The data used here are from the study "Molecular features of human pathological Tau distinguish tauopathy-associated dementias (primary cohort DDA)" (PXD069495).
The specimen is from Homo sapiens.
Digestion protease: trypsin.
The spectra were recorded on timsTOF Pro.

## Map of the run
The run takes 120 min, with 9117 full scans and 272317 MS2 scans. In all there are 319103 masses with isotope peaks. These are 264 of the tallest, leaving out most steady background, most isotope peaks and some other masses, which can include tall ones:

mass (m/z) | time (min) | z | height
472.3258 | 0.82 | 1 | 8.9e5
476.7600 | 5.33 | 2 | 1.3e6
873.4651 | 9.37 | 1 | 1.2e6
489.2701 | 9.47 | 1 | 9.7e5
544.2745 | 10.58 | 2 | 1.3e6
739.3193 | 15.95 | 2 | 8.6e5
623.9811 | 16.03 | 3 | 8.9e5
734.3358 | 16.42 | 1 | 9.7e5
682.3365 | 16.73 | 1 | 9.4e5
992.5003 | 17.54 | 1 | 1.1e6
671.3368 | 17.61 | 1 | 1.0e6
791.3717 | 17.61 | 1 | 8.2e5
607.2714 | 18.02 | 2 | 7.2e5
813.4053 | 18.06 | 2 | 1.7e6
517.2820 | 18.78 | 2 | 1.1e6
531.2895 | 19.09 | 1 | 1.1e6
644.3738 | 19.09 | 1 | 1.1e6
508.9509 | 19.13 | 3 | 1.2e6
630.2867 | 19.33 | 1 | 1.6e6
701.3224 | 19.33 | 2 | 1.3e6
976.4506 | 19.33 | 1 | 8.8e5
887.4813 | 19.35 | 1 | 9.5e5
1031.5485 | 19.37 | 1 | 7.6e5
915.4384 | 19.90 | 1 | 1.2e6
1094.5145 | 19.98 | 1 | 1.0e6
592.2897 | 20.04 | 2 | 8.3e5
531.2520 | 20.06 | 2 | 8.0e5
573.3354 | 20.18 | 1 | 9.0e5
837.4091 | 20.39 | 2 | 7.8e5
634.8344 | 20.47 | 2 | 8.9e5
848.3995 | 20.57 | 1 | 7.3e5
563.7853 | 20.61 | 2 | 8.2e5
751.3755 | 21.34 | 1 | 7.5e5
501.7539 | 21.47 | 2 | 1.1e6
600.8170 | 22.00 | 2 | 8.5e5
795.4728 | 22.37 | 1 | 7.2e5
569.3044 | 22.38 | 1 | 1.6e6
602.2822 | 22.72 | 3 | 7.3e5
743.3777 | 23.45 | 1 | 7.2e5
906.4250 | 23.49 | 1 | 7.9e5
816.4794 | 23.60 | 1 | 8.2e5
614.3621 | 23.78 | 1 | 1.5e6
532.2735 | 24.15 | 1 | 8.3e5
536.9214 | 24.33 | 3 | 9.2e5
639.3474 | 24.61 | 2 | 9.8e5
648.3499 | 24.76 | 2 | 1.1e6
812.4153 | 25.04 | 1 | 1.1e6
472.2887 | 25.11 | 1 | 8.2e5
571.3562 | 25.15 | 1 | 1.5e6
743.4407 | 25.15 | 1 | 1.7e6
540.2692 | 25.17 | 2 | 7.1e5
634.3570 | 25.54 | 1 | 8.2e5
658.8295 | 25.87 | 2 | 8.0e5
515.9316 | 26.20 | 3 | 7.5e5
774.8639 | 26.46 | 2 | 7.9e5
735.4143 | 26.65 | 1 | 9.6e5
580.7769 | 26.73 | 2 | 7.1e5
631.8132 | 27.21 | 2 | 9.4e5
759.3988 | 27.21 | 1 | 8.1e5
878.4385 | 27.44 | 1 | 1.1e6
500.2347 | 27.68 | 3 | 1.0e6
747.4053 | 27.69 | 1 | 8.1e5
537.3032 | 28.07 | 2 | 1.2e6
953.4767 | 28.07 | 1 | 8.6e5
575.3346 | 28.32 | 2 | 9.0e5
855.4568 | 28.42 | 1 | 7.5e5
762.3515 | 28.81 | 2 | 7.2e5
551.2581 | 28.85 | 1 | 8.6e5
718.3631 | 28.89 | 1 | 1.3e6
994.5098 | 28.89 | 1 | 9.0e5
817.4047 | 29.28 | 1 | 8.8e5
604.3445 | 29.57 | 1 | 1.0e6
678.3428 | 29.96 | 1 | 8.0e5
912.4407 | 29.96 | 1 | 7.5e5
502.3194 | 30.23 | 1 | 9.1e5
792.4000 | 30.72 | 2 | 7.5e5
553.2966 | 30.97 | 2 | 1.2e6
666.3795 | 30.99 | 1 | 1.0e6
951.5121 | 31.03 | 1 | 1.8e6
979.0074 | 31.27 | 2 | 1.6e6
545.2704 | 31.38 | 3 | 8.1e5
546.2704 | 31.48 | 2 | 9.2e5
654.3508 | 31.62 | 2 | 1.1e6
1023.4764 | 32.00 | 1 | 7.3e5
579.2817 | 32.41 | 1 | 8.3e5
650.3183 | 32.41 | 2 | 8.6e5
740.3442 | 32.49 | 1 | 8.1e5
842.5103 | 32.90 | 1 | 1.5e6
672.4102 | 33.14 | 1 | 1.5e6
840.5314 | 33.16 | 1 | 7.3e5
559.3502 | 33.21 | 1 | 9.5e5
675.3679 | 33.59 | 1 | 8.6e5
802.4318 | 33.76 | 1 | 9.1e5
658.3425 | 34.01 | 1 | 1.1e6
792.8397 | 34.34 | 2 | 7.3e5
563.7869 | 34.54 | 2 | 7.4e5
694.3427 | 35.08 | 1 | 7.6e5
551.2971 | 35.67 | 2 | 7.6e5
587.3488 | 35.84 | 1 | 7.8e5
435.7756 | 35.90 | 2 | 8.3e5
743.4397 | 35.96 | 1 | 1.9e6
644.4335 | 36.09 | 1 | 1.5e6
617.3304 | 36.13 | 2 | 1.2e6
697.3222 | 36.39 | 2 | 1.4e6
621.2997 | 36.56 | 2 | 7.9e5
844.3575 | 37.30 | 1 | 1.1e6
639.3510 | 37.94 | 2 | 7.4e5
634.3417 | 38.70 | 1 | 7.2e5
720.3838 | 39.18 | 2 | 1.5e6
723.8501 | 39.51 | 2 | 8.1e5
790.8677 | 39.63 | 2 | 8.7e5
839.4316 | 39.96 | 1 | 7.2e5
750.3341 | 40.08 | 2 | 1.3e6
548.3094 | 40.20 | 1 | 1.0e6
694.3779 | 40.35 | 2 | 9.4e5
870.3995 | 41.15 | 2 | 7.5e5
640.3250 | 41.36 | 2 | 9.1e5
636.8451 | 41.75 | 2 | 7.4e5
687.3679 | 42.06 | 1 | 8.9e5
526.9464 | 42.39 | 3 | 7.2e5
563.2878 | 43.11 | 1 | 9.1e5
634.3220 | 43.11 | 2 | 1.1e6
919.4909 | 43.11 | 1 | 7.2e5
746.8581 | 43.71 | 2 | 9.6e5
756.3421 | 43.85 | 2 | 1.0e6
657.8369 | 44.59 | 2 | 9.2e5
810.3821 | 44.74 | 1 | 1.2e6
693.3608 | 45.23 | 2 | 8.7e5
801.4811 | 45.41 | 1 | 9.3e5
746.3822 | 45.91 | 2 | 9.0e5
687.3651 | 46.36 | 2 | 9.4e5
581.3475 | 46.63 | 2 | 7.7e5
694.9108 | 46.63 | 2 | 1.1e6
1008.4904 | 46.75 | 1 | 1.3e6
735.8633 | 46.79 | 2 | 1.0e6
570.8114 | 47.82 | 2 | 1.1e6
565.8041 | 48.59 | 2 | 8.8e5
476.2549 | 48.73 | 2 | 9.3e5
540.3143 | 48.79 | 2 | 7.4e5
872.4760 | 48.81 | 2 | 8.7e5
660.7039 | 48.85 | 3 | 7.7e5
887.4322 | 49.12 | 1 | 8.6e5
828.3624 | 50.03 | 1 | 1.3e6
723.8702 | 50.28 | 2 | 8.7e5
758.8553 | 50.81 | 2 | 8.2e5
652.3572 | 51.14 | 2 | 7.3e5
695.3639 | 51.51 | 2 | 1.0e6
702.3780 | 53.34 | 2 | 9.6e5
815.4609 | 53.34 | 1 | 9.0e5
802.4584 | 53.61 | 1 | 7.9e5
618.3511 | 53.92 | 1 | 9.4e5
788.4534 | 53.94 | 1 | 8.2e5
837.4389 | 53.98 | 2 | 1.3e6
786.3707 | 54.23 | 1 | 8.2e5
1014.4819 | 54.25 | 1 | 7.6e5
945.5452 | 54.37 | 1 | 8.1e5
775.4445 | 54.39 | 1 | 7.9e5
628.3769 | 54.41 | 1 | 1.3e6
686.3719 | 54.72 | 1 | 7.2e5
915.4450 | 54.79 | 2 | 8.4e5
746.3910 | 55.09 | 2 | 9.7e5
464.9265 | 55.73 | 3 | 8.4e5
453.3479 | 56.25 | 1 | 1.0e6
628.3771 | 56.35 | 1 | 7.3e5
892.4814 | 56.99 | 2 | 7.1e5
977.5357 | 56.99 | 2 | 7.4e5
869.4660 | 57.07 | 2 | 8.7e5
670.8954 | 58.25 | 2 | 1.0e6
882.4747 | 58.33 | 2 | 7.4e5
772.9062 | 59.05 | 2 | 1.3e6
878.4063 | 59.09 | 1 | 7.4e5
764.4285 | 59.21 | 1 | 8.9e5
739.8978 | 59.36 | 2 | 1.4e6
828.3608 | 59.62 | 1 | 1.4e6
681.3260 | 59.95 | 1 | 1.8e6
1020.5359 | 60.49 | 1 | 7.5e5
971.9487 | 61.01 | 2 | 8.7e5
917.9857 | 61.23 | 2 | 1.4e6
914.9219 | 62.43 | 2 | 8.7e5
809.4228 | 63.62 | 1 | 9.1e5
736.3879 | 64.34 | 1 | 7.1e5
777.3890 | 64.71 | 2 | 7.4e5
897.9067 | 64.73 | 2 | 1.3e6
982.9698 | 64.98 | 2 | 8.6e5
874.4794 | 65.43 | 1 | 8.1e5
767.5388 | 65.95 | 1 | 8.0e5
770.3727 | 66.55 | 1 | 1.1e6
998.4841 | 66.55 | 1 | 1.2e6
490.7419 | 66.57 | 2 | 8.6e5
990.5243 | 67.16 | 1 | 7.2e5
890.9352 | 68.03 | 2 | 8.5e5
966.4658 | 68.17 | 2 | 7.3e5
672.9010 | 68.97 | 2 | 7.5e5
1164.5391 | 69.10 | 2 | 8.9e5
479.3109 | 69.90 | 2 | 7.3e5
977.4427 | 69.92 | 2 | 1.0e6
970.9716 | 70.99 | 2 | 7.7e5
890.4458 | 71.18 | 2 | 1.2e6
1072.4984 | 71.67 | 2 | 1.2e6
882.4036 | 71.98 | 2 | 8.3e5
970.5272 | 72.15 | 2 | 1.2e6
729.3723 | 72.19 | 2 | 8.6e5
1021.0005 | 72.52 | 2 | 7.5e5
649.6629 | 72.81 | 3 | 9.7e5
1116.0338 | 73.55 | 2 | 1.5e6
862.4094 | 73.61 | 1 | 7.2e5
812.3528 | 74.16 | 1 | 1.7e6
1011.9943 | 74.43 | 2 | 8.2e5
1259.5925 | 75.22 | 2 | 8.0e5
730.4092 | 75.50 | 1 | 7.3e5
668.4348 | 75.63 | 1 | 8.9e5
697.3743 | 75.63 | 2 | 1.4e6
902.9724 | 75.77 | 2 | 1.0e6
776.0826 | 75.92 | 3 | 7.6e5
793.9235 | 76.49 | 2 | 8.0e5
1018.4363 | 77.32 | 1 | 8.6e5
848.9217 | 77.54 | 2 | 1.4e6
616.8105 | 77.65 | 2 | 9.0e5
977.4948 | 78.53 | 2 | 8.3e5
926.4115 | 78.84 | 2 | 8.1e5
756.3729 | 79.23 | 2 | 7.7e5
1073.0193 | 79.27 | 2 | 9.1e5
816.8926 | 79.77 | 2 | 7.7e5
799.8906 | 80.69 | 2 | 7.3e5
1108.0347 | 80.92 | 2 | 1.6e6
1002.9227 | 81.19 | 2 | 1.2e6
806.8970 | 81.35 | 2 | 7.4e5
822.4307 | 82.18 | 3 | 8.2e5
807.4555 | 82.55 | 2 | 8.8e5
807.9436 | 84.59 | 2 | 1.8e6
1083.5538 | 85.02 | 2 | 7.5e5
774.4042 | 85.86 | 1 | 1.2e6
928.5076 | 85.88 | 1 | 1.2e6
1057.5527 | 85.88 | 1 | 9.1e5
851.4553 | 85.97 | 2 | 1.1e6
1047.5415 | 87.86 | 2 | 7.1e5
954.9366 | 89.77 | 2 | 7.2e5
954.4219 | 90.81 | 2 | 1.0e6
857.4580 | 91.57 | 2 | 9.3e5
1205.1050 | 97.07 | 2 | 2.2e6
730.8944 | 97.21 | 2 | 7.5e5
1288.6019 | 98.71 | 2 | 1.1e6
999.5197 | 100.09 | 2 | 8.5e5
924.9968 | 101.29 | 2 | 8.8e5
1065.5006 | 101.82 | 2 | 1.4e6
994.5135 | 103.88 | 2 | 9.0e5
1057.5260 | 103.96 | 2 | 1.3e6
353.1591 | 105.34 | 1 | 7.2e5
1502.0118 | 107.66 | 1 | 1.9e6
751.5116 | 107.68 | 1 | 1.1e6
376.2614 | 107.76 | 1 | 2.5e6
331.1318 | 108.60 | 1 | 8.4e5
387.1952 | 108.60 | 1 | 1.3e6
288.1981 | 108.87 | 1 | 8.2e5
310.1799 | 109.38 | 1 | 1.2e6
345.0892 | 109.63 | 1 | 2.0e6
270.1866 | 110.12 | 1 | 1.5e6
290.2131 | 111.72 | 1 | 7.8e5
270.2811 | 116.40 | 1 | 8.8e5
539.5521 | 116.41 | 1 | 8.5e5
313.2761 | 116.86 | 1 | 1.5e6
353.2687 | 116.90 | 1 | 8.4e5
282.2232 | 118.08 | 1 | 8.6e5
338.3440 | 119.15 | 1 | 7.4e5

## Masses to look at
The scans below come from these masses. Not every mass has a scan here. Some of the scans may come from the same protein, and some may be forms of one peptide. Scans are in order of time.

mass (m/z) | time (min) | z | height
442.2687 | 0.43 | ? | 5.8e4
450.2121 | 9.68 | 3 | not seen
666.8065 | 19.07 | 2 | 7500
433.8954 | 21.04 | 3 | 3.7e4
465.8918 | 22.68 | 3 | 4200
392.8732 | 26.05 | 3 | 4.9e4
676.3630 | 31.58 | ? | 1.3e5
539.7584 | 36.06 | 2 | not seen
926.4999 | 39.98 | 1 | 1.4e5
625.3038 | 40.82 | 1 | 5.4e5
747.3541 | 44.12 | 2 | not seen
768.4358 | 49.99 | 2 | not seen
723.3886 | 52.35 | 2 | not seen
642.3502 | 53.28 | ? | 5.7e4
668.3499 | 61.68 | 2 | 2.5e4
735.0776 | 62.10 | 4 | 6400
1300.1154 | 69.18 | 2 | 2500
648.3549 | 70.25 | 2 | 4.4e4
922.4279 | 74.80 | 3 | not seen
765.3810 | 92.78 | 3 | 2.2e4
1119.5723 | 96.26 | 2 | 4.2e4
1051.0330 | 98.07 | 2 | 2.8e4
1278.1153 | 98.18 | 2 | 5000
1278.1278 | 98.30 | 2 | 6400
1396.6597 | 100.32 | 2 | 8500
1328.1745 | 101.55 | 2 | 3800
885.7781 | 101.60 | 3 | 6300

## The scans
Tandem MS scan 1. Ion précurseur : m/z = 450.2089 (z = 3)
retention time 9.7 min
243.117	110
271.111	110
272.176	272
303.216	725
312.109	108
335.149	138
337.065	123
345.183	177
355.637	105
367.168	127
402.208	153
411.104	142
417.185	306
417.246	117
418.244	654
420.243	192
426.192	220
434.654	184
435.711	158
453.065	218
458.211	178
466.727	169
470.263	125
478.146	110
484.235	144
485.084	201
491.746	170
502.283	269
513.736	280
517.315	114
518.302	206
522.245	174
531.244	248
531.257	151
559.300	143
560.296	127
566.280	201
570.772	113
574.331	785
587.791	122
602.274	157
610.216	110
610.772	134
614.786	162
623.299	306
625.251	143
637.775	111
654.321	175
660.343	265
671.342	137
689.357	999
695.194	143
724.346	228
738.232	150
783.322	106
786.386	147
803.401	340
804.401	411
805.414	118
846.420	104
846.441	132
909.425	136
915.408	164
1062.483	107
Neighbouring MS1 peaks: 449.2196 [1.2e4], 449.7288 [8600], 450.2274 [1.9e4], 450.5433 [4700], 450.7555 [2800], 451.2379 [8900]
Annotated peaks: 272.176 y2, 402.208 y3-NH3, 559.300 y5-CH4SO, 566.280 y4, 610.772 y10++, 623.299 y5, 625.251 b6, 637.775 y11-NH3++, 724.346 y6, 783.322 b8, 909.425 y8
Assignment: GAC[Propionamide]HGQTGM[Oxidation]FPR (prob. 0.90)
Protein: Growth factor receptor-bound protein 2 (GRB2, P62993)

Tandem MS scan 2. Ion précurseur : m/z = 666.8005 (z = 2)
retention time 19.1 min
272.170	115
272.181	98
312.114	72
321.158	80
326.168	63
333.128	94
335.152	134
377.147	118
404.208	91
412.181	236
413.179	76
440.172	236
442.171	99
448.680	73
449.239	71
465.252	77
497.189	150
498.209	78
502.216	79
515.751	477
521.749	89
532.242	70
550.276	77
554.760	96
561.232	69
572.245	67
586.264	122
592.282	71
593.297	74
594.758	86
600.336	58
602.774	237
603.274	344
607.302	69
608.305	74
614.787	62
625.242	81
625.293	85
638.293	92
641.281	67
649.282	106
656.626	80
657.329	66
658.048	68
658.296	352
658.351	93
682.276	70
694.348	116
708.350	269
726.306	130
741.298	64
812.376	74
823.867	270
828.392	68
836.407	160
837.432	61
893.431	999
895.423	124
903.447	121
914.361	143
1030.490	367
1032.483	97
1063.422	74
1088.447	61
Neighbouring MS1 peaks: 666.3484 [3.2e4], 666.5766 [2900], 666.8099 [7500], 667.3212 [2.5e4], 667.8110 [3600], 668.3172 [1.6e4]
Against scan 1, the neutral mass is about 16.02 Da lighter. Recurring here: that scan's b6 and y2. Moved by the same mass, divided by the ion's charge: scan 1's y10++ to 602.774.
Annotated peaks: 272.170 y2, 312.114 int C[Propionamide]H, 440.172 b4, 448.680 b9-H2O++, 497.189 b5, 515.751 y9++, 550.276 y4, 602.774 y10++, 603.274 y10++ isotope, 607.302 y5, 625.242 b6, 638.293 y11++, 658.296 parent-NH3++, 708.350 y6, 726.306 b7, 836.407 y7, 893.431 y8, 914.361 b9, 1030.490 y9
Assignment: GAC[Propionamide]HGQTGMFPR (prob. 0.99)
Protein: Growth factor receptor-bound protein 2 (GRB2, P62993)

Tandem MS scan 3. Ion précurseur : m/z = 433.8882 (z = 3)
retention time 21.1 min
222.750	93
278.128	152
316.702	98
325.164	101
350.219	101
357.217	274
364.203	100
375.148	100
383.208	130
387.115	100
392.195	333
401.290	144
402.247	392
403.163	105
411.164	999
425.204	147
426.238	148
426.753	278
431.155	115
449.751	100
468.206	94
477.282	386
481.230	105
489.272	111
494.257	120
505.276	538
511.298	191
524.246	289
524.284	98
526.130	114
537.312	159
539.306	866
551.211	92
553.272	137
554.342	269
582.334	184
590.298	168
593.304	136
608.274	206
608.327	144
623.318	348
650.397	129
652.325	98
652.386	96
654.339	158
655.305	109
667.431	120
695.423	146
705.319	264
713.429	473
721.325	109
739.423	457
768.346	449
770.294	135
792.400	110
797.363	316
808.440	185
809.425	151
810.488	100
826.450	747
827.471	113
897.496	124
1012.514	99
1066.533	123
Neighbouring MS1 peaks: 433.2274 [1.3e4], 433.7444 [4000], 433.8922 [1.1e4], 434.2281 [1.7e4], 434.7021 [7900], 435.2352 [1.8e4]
Annotated peaks: 402.247 y3, 403.163 b3, 539.306 y4, 652.386 y5, 739.423 y6, 808.440 y7-H2O, 809.425 y7-NH3, 826.450 y7, 897.496 y8, 1012.514 y9
Assignment: IC[Propionamide]DASSLHQVR (prob. 0.99)
Protein: Translational activator of cytochrome c oxidase 1 (TACO1, Q9BSH4)

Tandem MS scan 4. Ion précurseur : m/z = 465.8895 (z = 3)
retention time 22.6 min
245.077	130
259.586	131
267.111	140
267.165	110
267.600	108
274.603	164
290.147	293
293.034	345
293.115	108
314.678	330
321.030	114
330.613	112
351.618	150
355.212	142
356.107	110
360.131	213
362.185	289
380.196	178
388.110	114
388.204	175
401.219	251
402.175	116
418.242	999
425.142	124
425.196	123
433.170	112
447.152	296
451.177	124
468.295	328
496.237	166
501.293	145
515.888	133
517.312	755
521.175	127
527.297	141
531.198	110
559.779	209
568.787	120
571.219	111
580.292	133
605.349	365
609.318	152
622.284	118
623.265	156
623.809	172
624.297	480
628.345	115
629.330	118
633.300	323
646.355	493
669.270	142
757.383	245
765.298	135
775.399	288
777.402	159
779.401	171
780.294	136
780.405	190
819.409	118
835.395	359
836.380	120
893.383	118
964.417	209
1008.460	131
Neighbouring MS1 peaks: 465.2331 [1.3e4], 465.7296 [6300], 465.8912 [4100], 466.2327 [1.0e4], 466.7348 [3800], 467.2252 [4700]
Annotated peaks: 355.212 y3, 468.295 y4, 559.779 y9-H2O++, 568.787 y9++, 605.349 y5, 623.809 y10-H2O++, 624.297 y10-NH3++, 779.401 y6
Assignment: MQEDLC[Propionamide]HIAHK (prob. 0.98)
Protein: Oxysterol-binding protein-related protein 3 (OSBPL3, Q9H4L5)

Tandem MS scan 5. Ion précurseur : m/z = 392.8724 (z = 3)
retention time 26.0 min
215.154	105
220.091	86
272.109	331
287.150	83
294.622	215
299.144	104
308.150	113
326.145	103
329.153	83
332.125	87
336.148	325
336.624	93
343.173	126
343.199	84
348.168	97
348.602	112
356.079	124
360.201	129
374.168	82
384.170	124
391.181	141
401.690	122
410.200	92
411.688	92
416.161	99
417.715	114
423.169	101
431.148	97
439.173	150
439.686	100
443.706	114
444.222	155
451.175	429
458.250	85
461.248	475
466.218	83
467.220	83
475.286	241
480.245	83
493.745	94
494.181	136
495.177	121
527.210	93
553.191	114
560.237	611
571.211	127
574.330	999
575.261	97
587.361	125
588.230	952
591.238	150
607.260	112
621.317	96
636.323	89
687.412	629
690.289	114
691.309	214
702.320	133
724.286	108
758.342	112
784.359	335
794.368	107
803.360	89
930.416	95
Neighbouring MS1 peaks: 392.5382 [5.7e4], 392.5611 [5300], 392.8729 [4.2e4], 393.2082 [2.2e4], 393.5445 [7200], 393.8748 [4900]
Annotated peaks: no ion series assigned
Assignment: no confident match

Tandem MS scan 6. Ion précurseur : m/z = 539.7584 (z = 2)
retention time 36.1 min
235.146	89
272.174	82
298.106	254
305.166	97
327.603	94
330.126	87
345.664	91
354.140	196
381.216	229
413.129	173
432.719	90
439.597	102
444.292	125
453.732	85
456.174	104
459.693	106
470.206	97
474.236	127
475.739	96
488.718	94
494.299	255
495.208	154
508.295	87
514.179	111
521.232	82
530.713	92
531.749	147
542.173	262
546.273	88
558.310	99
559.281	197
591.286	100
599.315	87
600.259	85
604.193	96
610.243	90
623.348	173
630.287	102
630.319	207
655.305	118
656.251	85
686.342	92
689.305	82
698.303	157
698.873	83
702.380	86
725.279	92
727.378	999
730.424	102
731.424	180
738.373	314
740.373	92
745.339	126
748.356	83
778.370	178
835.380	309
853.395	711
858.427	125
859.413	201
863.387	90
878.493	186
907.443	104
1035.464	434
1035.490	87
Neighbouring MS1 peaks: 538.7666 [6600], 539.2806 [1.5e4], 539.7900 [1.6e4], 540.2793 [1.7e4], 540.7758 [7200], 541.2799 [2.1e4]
Annotated peaks: 381.216 y3, 456.174 b5, 494.299 y4, 623.348 y5, 698.303 b7, 738.373 y6, 835.380 y7-H2O, 853.395 y7
Assignment: AT[Dehydrated]ADDELSFK (prob. 0.80) or ATAD[Dehydrated]DELSFK (prob. 0.05)
Same sequence; the site is what is uncertain.
Protein: Growth factor receptor-bound protein 2 (GRB2, P62993)

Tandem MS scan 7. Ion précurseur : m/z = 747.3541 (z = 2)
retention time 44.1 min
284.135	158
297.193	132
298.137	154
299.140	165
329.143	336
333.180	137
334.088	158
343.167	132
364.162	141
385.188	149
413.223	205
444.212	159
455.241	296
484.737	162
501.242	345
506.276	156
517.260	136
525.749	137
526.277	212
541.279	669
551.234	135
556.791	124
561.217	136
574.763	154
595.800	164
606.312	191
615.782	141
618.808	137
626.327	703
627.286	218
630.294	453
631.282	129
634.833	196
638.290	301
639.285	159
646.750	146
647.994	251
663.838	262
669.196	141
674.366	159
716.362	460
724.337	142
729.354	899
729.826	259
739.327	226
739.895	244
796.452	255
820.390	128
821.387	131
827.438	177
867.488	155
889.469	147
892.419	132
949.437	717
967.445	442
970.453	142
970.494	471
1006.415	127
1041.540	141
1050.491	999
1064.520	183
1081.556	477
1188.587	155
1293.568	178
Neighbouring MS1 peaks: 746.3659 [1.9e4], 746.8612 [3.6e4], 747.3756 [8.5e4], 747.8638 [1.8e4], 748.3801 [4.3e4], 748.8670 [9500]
Annotated peaks: 298.137 b3-H2O, 444.212 b4, 501.242 y3, 525.749 y8++, 630.294 y4, 638.290 y10-H2O++, 729.354 y5, 892.419 y6, 949.437 y7, 1050.491 y8, 1293.568 y10
Assignment: LSDQTGYVEYYR (prob. 0.99)
Protein: Protein tweety homolog 2 (TTYH2, Q9BSA4)

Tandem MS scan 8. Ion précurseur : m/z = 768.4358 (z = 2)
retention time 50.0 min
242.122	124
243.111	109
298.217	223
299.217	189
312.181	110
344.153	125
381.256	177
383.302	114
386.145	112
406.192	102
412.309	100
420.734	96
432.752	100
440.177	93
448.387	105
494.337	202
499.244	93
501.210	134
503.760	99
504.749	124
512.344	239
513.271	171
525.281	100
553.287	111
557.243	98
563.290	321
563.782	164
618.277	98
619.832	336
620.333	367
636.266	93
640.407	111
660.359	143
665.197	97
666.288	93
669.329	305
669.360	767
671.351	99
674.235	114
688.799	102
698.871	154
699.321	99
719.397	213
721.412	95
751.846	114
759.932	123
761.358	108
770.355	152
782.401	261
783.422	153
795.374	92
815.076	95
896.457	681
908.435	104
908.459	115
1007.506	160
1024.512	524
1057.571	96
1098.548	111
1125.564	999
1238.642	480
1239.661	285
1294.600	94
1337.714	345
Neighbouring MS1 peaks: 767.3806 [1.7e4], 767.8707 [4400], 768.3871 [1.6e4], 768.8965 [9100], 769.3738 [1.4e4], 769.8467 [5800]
Annotated peaks: 298.217 b3, 312.181 y2, 494.337 b5-H2O, 503.760 y8-H2O++, 512.344 b5, 563.290 y9++, 619.832 y10++, 620.333 y10++ isotope, 640.407 b6, 660.359 y11-H2O++, 669.329 y5, 669.360 y11++, 759.932 parent-NH3++, 782.401 y6, 896.457 y7, 1007.506 y8-NH3, 1024.512 y8, 1125.564 y9, 1238.642 y10, 1337.714 y11
Assignment: VVVITQNIDELHR (prob. 0.99)
Protein: NAD-dependent protein deacylase sirtuin-5, mitochondrial (SIRT5, Q9NXA8)

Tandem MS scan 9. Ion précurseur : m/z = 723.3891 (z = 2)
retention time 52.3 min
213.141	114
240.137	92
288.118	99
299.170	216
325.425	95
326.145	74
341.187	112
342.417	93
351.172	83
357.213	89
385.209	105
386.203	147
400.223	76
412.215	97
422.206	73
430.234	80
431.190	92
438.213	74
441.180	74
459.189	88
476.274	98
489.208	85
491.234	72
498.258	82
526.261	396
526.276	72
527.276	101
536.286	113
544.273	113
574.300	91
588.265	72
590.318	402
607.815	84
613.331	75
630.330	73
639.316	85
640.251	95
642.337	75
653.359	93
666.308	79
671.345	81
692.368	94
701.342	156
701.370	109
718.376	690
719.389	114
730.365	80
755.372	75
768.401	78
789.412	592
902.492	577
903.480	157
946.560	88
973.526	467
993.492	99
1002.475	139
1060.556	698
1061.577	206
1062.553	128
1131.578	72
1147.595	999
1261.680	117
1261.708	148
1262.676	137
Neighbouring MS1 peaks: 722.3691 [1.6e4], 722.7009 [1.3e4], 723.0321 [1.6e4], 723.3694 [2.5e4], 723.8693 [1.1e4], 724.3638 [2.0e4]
Annotated peaks: 299.170 b3, 357.213 y3-H2O, 386.203 b4, 476.274 y4, 526.261 b6-H2O, 544.273 b6, 574.300 y11++, 590.318 y5, 701.342 y6-NH3, 718.376 y6, 789.412 y7, 902.492 y8, 973.526 y9, 1060.556 y10, 1147.595 y11
Assignment: NALSSALAQNTDLK (prob. 0.99)
Protein: Oxysterol-binding protein-related protein 3 (OSBPL3, Q9H4L5)

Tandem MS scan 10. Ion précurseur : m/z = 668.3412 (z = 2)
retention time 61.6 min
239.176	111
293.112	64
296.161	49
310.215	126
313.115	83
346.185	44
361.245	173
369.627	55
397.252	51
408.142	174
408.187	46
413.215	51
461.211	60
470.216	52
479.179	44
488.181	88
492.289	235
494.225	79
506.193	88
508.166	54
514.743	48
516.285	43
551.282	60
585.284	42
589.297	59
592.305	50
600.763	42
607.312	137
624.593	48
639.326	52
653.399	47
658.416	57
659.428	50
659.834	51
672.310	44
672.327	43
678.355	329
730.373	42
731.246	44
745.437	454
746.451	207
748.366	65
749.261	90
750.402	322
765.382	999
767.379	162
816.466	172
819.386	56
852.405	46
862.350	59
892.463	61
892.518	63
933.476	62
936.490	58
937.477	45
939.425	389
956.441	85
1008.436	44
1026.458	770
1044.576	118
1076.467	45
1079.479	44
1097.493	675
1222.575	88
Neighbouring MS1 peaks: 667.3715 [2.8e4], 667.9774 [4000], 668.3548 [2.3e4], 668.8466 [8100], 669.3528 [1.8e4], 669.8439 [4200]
Annotated peaks: no ion series assigned
Assignment: unassigned

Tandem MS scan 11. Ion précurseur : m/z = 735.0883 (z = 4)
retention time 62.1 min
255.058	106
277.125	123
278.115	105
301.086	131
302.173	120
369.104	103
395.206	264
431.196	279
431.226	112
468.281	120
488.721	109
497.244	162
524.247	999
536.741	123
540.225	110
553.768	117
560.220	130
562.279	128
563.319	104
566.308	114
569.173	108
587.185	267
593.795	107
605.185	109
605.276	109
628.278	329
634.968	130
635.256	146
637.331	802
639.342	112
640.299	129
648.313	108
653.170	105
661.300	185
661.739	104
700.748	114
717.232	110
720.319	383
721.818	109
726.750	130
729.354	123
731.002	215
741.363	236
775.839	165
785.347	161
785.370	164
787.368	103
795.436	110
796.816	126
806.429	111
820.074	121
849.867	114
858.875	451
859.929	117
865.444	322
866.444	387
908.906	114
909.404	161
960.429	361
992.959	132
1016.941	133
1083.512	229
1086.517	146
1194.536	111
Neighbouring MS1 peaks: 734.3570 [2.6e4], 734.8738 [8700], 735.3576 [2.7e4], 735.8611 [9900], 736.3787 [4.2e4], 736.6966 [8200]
Annotated peaks: no ion series assigned
Assignment: none found

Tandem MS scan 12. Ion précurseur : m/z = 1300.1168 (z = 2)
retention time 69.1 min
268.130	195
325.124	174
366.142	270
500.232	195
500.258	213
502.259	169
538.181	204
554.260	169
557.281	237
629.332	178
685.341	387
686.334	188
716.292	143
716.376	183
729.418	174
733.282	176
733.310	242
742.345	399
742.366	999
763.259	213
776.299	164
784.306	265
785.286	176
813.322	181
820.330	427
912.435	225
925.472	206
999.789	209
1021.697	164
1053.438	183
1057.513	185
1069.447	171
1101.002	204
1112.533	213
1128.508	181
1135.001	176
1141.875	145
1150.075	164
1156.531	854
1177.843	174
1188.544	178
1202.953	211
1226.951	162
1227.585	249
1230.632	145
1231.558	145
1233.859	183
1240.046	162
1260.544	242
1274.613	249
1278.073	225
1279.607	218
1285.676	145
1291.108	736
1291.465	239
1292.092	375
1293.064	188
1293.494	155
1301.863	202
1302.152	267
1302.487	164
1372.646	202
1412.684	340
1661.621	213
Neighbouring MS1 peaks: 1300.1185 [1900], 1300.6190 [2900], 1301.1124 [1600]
Annotated peaks: 500.258 y6, 557.281 y7, 685.341 y9, 733.310 b8, 742.366 y10, 820.330 b9, 925.472 y22-NH3++, 1156.531 y14, 1188.544 b13, 1227.585 y15, 1291.108 parent-H2O++, 1372.646 b15
Assignment: DSVDSAGTSPTAVLAAGEEVGAGGGPGGGR (prob. 0.65)
Protein: Tumor protein p63-regulated gene 1-like protein (TPRG1L, Q5T0D9), if the peptide is right

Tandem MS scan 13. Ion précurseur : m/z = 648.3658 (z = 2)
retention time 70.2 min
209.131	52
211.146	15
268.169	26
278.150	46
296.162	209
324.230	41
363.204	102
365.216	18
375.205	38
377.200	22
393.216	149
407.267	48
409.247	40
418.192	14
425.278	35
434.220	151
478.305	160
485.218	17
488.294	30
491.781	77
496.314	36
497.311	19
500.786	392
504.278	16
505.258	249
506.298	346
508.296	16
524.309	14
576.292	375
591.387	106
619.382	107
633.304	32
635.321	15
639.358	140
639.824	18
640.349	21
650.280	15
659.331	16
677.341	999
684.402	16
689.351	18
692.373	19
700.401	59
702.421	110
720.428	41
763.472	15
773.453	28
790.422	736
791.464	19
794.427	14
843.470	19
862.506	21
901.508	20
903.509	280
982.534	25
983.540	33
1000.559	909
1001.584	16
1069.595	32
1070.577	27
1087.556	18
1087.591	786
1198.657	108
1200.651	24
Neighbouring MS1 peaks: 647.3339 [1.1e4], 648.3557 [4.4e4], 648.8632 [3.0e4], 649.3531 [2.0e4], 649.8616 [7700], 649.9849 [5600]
Annotated peaks: no ion series assigned
Assignment: unassigned

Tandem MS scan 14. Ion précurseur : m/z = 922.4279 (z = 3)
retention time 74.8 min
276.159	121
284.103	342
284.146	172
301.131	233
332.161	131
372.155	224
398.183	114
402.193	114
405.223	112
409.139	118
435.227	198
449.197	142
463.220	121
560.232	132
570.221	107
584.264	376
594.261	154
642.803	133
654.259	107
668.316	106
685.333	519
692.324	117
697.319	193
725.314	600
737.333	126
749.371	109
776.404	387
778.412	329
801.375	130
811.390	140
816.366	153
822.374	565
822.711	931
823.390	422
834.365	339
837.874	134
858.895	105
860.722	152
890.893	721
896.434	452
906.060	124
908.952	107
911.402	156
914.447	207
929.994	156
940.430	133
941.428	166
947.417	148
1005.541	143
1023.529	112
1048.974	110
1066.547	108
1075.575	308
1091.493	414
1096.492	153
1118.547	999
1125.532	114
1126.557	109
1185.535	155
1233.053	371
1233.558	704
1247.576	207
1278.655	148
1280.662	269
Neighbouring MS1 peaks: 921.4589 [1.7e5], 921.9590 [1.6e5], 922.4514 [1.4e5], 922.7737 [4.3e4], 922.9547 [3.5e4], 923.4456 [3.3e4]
Annotated peaks: 276.159 y2, 284.103 b2-NH3, 301.131 b2, 332.161 int PYA, 398.183 b3, 584.264 b4, 654.259 b5-NH3, 685.333 int PWSTNV, 725.314 y13++, 816.366 y8-H2O, 822.374 y22+++, 822.711 y22+++ isotope, 834.365 y8, 858.895 y16-CH4SO++, 890.893 y16++, 940.430 y17++, 1091.493 y20++, 1233.053 y22++, 1233.558 y22++ isotope
Assignment: WNPWSTNVPYATFTEHPM[Oxidation]AGADEK (prob. 0.90)
Protein: Tumor protein p63-regulated gene 1-like protein (TPRG1L, Q5T0D9)

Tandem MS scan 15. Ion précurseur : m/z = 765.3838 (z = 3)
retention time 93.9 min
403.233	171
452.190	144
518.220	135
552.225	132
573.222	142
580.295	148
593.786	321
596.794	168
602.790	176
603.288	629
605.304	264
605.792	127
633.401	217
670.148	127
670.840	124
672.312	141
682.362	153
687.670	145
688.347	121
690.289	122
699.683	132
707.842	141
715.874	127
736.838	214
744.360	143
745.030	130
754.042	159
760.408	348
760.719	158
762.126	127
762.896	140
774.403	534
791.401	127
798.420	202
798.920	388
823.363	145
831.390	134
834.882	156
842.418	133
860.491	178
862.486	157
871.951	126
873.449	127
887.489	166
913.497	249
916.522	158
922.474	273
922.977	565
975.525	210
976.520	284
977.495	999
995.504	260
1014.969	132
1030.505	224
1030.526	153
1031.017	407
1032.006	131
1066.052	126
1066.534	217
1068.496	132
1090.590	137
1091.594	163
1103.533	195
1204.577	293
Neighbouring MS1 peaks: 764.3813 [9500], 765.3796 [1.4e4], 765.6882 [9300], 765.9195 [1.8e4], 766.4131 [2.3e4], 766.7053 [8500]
Annotated peaks: 403.233 y3, 552.225 b5, 762.896 y13++, 798.420 y14++, 798.920 y14++ isotope, 871.951 y15++, 922.474 y16++, 922.977 y16++ isotope, 1030.505 y18++, 1066.052 y19++
Assignment: YATDTFAGLC[Propionamide]HQLTNALVER (prob. 0.90)
Protein: COP9 signalosome complex subunit 3 (COPS3, Q9UNS2)

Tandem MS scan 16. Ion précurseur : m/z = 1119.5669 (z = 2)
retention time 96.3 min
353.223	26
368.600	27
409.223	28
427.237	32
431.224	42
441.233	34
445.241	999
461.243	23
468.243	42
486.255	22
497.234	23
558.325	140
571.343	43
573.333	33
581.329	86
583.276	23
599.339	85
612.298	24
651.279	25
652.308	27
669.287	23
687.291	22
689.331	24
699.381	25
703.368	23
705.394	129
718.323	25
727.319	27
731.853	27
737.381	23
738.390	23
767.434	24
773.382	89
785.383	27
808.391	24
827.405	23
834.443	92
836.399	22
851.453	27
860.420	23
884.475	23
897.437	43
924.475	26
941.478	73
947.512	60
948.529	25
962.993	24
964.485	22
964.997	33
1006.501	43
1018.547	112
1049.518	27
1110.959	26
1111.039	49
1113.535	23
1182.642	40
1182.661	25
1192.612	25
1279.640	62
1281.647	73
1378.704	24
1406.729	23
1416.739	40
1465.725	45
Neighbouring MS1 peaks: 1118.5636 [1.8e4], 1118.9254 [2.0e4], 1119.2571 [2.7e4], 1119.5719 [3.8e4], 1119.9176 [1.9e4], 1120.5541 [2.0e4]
Annotated peaks: 427.237 y4-H2O, 445.241 y4, 461.243 int ALEF, 468.243 b5-H2O, 486.255 b5, 558.325 y5, 571.343 a6, 581.329 b6-H2O, 599.339 b6, 705.394 y6, 773.382 b7, 834.443 y7, 860.420 b8, 941.478 b9-H2O, 947.512 y8, 1018.547 y9, 1111.039 parent-NH3++, 1192.612 y10, 1279.640 y11, 1378.704 y12, 1465.725 y13
Assignment: LDSLGLC[Propionamide]SVSC[Propionamide]ALEFIPNSK (prob. 0.99)
Protein: Translational activator of cytochrome c oxidase 1 (TACO1, Q9BSH4)

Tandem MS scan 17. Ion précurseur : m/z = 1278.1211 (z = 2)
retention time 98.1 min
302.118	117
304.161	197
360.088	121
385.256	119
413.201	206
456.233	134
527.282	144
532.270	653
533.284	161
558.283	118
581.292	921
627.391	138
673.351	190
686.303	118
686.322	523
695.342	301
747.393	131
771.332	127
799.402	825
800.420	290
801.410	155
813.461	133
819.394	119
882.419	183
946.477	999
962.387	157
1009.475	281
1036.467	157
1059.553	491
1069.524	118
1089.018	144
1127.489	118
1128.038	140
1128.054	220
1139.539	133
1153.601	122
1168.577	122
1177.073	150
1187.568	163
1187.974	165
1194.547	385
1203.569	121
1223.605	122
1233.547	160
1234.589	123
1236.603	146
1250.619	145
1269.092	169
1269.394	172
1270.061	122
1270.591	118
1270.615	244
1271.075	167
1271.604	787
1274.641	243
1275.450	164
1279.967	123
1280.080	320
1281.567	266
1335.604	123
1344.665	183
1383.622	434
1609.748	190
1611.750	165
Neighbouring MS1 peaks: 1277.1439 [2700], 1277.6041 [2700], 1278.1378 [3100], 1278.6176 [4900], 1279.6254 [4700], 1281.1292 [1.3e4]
Annotated peaks: 304.161 y2, 413.201 b4, 532.270 y4, 686.322 b6, 695.342 y5, 799.402 b7, 946.477 b8, 1009.475 y7, 1059.553 b9, 1168.577 y19-NH3++, 1177.073 y19++, 1194.547 y9, 1234.589 y20++, 1269.092 parent-H2O++, 1274.641 b11, 1281.567 y10, 1344.665 b12-NH3, 1609.748 y13
Assignment: SDPLC[Propionamide]VLFLNTSGQQWYEVER (prob. 0.99)
Protein: Copine-3 (CPNE3, O75131)

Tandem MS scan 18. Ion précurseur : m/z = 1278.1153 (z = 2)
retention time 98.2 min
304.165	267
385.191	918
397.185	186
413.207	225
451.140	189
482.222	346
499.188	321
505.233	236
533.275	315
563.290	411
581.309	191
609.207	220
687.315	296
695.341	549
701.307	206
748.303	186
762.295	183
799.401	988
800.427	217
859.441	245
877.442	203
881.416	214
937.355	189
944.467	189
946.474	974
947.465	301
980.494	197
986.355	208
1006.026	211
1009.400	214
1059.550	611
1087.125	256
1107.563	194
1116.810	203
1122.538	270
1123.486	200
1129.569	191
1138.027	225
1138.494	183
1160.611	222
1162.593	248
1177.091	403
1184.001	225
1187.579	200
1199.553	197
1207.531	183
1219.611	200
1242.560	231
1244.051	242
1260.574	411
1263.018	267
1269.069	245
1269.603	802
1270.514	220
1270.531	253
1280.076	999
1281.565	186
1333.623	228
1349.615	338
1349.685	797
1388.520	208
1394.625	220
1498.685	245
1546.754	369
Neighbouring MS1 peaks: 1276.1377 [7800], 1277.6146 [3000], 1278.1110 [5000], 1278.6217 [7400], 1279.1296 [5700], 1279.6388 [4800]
The same precursor as scan 17 and at about the same time. Shared peaks include scan 17's b4, b7, b8, b9, y2, y5, y10 and y19++.
Annotated peaks: 304.165 y2, 385.191 int PLC[Propionamide], 413.207 b4, 695.341 y5, 799.401 b7, 881.416 y6, 946.474 b8, 1059.550 b9, 1177.091 y19++, 1269.603 parent-NH3++, 1281.565 y10, 1546.754 b14
Assignment: SDPLC[Propionamide]VLFLNTSGQQWYEVER (prob. 0.99)
Protein: Copine-3 (CPNE3, O75131)

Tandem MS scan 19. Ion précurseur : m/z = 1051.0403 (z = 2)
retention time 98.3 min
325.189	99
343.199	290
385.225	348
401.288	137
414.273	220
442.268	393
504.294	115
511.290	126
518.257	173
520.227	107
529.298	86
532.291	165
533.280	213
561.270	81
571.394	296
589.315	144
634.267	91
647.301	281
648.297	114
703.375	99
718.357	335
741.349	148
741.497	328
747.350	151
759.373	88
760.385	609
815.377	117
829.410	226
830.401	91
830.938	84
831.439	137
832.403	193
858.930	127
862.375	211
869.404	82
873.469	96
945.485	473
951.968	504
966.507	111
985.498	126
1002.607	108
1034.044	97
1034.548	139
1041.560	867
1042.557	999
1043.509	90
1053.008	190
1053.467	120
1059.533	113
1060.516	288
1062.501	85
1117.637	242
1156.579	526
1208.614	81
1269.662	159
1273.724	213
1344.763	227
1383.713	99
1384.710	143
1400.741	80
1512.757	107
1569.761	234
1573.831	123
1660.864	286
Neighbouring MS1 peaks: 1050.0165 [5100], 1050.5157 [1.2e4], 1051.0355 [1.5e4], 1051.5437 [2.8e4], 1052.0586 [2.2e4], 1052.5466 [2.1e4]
Annotated peaks: 385.225 b3, 504.294 a4, 518.257 y4, 532.291 b4, 589.315 b5, 647.301 y5, 718.357 b6, 760.385 y6, 815.377 b7-NH3, 832.403 b7, 858.930 y15++, 873.469 y7, 945.485 b8, 951.968 y16++, 1041.560 y9, 1042.557 y9 isotope, 1060.516 b9, 1156.579 y10, 1269.662 y11, 1383.713 y12, 1384.710 y12 isotope, 1512.757 y13
Assignment: VVWFGENLDPAILEEVDR (prob. 0.99)
Protein: NAD-dependent protein deacylase sirtuin-5, mitochondrial (SIRT5, Q9NXA8)

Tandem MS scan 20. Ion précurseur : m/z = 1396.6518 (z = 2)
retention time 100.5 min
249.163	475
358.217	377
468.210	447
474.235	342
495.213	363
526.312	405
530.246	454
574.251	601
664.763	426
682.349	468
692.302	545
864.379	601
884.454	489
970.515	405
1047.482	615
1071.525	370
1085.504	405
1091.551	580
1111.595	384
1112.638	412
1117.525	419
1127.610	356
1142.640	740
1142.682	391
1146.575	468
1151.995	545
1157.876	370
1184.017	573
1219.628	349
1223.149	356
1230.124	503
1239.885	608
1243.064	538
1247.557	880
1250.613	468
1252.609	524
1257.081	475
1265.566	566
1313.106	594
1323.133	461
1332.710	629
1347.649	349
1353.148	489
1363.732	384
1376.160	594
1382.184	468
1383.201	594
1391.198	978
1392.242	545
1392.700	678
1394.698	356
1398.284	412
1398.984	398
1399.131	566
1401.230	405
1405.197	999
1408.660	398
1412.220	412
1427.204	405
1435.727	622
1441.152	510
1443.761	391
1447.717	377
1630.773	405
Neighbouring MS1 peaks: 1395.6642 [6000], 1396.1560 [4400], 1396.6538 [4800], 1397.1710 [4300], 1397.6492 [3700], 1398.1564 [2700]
Annotated peaks: no ion series assigned
Assignment: no peptide assigned

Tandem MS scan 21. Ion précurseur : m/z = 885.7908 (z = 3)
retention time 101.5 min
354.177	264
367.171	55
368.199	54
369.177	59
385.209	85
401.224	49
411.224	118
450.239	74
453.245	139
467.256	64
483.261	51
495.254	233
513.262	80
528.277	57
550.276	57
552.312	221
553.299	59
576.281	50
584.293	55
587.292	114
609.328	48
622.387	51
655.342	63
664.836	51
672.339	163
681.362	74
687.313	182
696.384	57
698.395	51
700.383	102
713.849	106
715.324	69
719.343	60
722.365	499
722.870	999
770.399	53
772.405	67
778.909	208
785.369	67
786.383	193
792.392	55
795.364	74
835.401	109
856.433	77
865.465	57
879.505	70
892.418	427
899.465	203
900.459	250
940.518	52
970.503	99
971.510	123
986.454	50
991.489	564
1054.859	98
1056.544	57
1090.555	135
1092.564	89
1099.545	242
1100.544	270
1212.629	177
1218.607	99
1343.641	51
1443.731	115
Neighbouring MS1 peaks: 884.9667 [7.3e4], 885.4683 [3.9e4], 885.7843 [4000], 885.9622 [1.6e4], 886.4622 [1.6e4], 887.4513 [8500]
Annotated peaks: 354.177 int PQQ, 385.209 b4, 411.224 y3, 453.245 int PQQV, 495.254 b5-H2O, 513.262 b5, 552.312 int PQQVV, 664.836 y11-H2O++, 672.339 y5, 687.313 b6, 713.849 y12-NH3++, 722.365 y12++, 770.399 y13-NH3++, 778.909 y13++, 786.383 b7, 835.401 y6, 892.418 y7, 899.465 b8, 970.503 b9, 991.489 y8, 1090.555 y9, 1099.545 b10, 1100.544 b10 isotope, 1212.629 b11, 1218.607 y10, 1443.731 y12
Assignment: EALAQC[Propionamide]VLAEIPQQVVGYFNTYK (prob. 0.99)
Protein: Copine-3 (CPNE3, O75131)

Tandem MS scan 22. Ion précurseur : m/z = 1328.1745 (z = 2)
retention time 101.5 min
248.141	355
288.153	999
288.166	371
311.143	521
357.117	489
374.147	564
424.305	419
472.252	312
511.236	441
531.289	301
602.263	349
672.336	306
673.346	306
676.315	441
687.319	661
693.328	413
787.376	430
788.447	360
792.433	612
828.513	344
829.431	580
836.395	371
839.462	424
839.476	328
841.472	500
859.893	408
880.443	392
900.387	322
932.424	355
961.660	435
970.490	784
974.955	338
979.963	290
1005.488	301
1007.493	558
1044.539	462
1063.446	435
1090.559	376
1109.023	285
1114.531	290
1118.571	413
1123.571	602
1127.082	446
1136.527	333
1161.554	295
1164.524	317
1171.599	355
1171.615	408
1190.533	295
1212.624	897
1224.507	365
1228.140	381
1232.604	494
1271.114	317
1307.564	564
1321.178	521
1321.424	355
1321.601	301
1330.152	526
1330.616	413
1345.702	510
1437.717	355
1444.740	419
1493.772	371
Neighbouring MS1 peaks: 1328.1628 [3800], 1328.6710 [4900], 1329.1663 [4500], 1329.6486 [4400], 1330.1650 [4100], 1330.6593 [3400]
The same neutral mass as scan 21, at another charge and at about the same time. Shared peaks include that scan's b6, b9, b11, y5 and y9.
Annotated peaks: 672.336 y5, 687.319 b6, 970.490 b9, 1090.559 y9, 1127.082 y19-H2O++, 1171.599 y20++, 1212.624 b11, 1228.140 y21++, 1437.717 b13
Assignment: EALAQC[Propionamide]VLAEIPQQVVGYFNTYK (prob. 0.65) or PSGALGNFSLEHGGLAGPEQYRELR (prob. 0.10)
The evidence is split between these peptides.
Protein: Copine-3 (CPNE3, O75131), if the peptide is right

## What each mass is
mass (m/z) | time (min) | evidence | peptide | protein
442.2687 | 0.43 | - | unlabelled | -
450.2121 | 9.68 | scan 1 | GAC[Propionamide]HGQTGM[Oxidation]FPR | GRB2
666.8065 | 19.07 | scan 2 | GAC[Propionamide]HGQTGMFPR | GRB2
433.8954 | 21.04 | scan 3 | IC[Propionamide]DASSLHQVR | TACO1
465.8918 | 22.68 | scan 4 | MQEDLC[Propionamide]HIAHK | OSBPL3
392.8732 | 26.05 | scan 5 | unlabelled | -
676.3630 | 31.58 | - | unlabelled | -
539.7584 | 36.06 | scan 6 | AT[Dehydrated]ADDELSFK (site uncertain) | GRB2
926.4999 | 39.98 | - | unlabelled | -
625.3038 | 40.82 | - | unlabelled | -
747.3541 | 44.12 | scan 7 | LSDQTGYVEYYR | TTYH2
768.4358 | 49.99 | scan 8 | VVVITQNIDELHR | SIRT5
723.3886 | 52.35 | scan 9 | NALSSALAQNTDLK | OSBPL3
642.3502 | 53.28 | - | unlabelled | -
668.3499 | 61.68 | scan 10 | unlabelled | -
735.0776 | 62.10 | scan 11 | unlabelled | -
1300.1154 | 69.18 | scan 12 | DSVDSAGTSPTAVLAAGEEVGAGGGPGGGR (uncertain) | TPRG1L, if the peptide is right
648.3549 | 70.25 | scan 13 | unlabelled | -
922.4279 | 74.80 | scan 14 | WNPWSTNVPYATFTEHPM[Oxidation]AGADEK | TPRG1L
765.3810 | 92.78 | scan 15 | YATDTFAGLC[Propionamide]HQLTNALVER | COPS3
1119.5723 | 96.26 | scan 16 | LDSLGLC[Propionamide]SVSC[Propionamide]ALEFIPNSK | TACO1
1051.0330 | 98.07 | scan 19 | VVWFGENLDPAILEEVDR | SIRT5
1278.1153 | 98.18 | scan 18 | SDPLC[Propionamide]VLFLNTSGQQWYEVER | CPNE3
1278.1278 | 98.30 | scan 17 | SDPLC[Propionamide]VLFLNTSGQQWYEVER | CPNE3
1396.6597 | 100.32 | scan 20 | unlabelled | -
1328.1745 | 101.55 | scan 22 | EALAQC[Propionamide]VLAEIPQQVVGYFNTYK (uncertain) | CPNE3, if the peptide is right
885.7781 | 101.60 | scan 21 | EALAQC[Propionamide]VLAEIPQQVVGYFNTYK | CPNE3

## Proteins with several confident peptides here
- Scans 1, 2 and 6: 2 peptides of Growth factor receptor-bound protein 2 (GRB2, P62993). These scans cover residues 11-20 and 196-207 of its 217 residues.
- Scans 3 and 16: 2 peptides of Translational activator of cytochrome c oxidase 1 (TACO1, Q9BSH4). These scans cover residues 233-243 and 246-265 of its 297 residues.
- Scans 4 and 9: 2 peptides of Oxysterol-binding protein-related protein 3 (OSBPL3, Q9H4L5). These scans cover residues 332-342 and 382-395 of its 887 residues.
- Scans 8 and 19: 2 peptides of NAD-dependent protein deacylase sirtuin-5, mitochondrial (SIRT5, Q9NXA8). These scans cover residues 135-147 and 220-237 of its 310 residues.
- Scans 17, 18 and 21: 2 peptides of Copine-3 (CPNE3, O75131). These scans cover residues 27-47 and 501-523 of its 537 residues. Scan 22 may belong here too.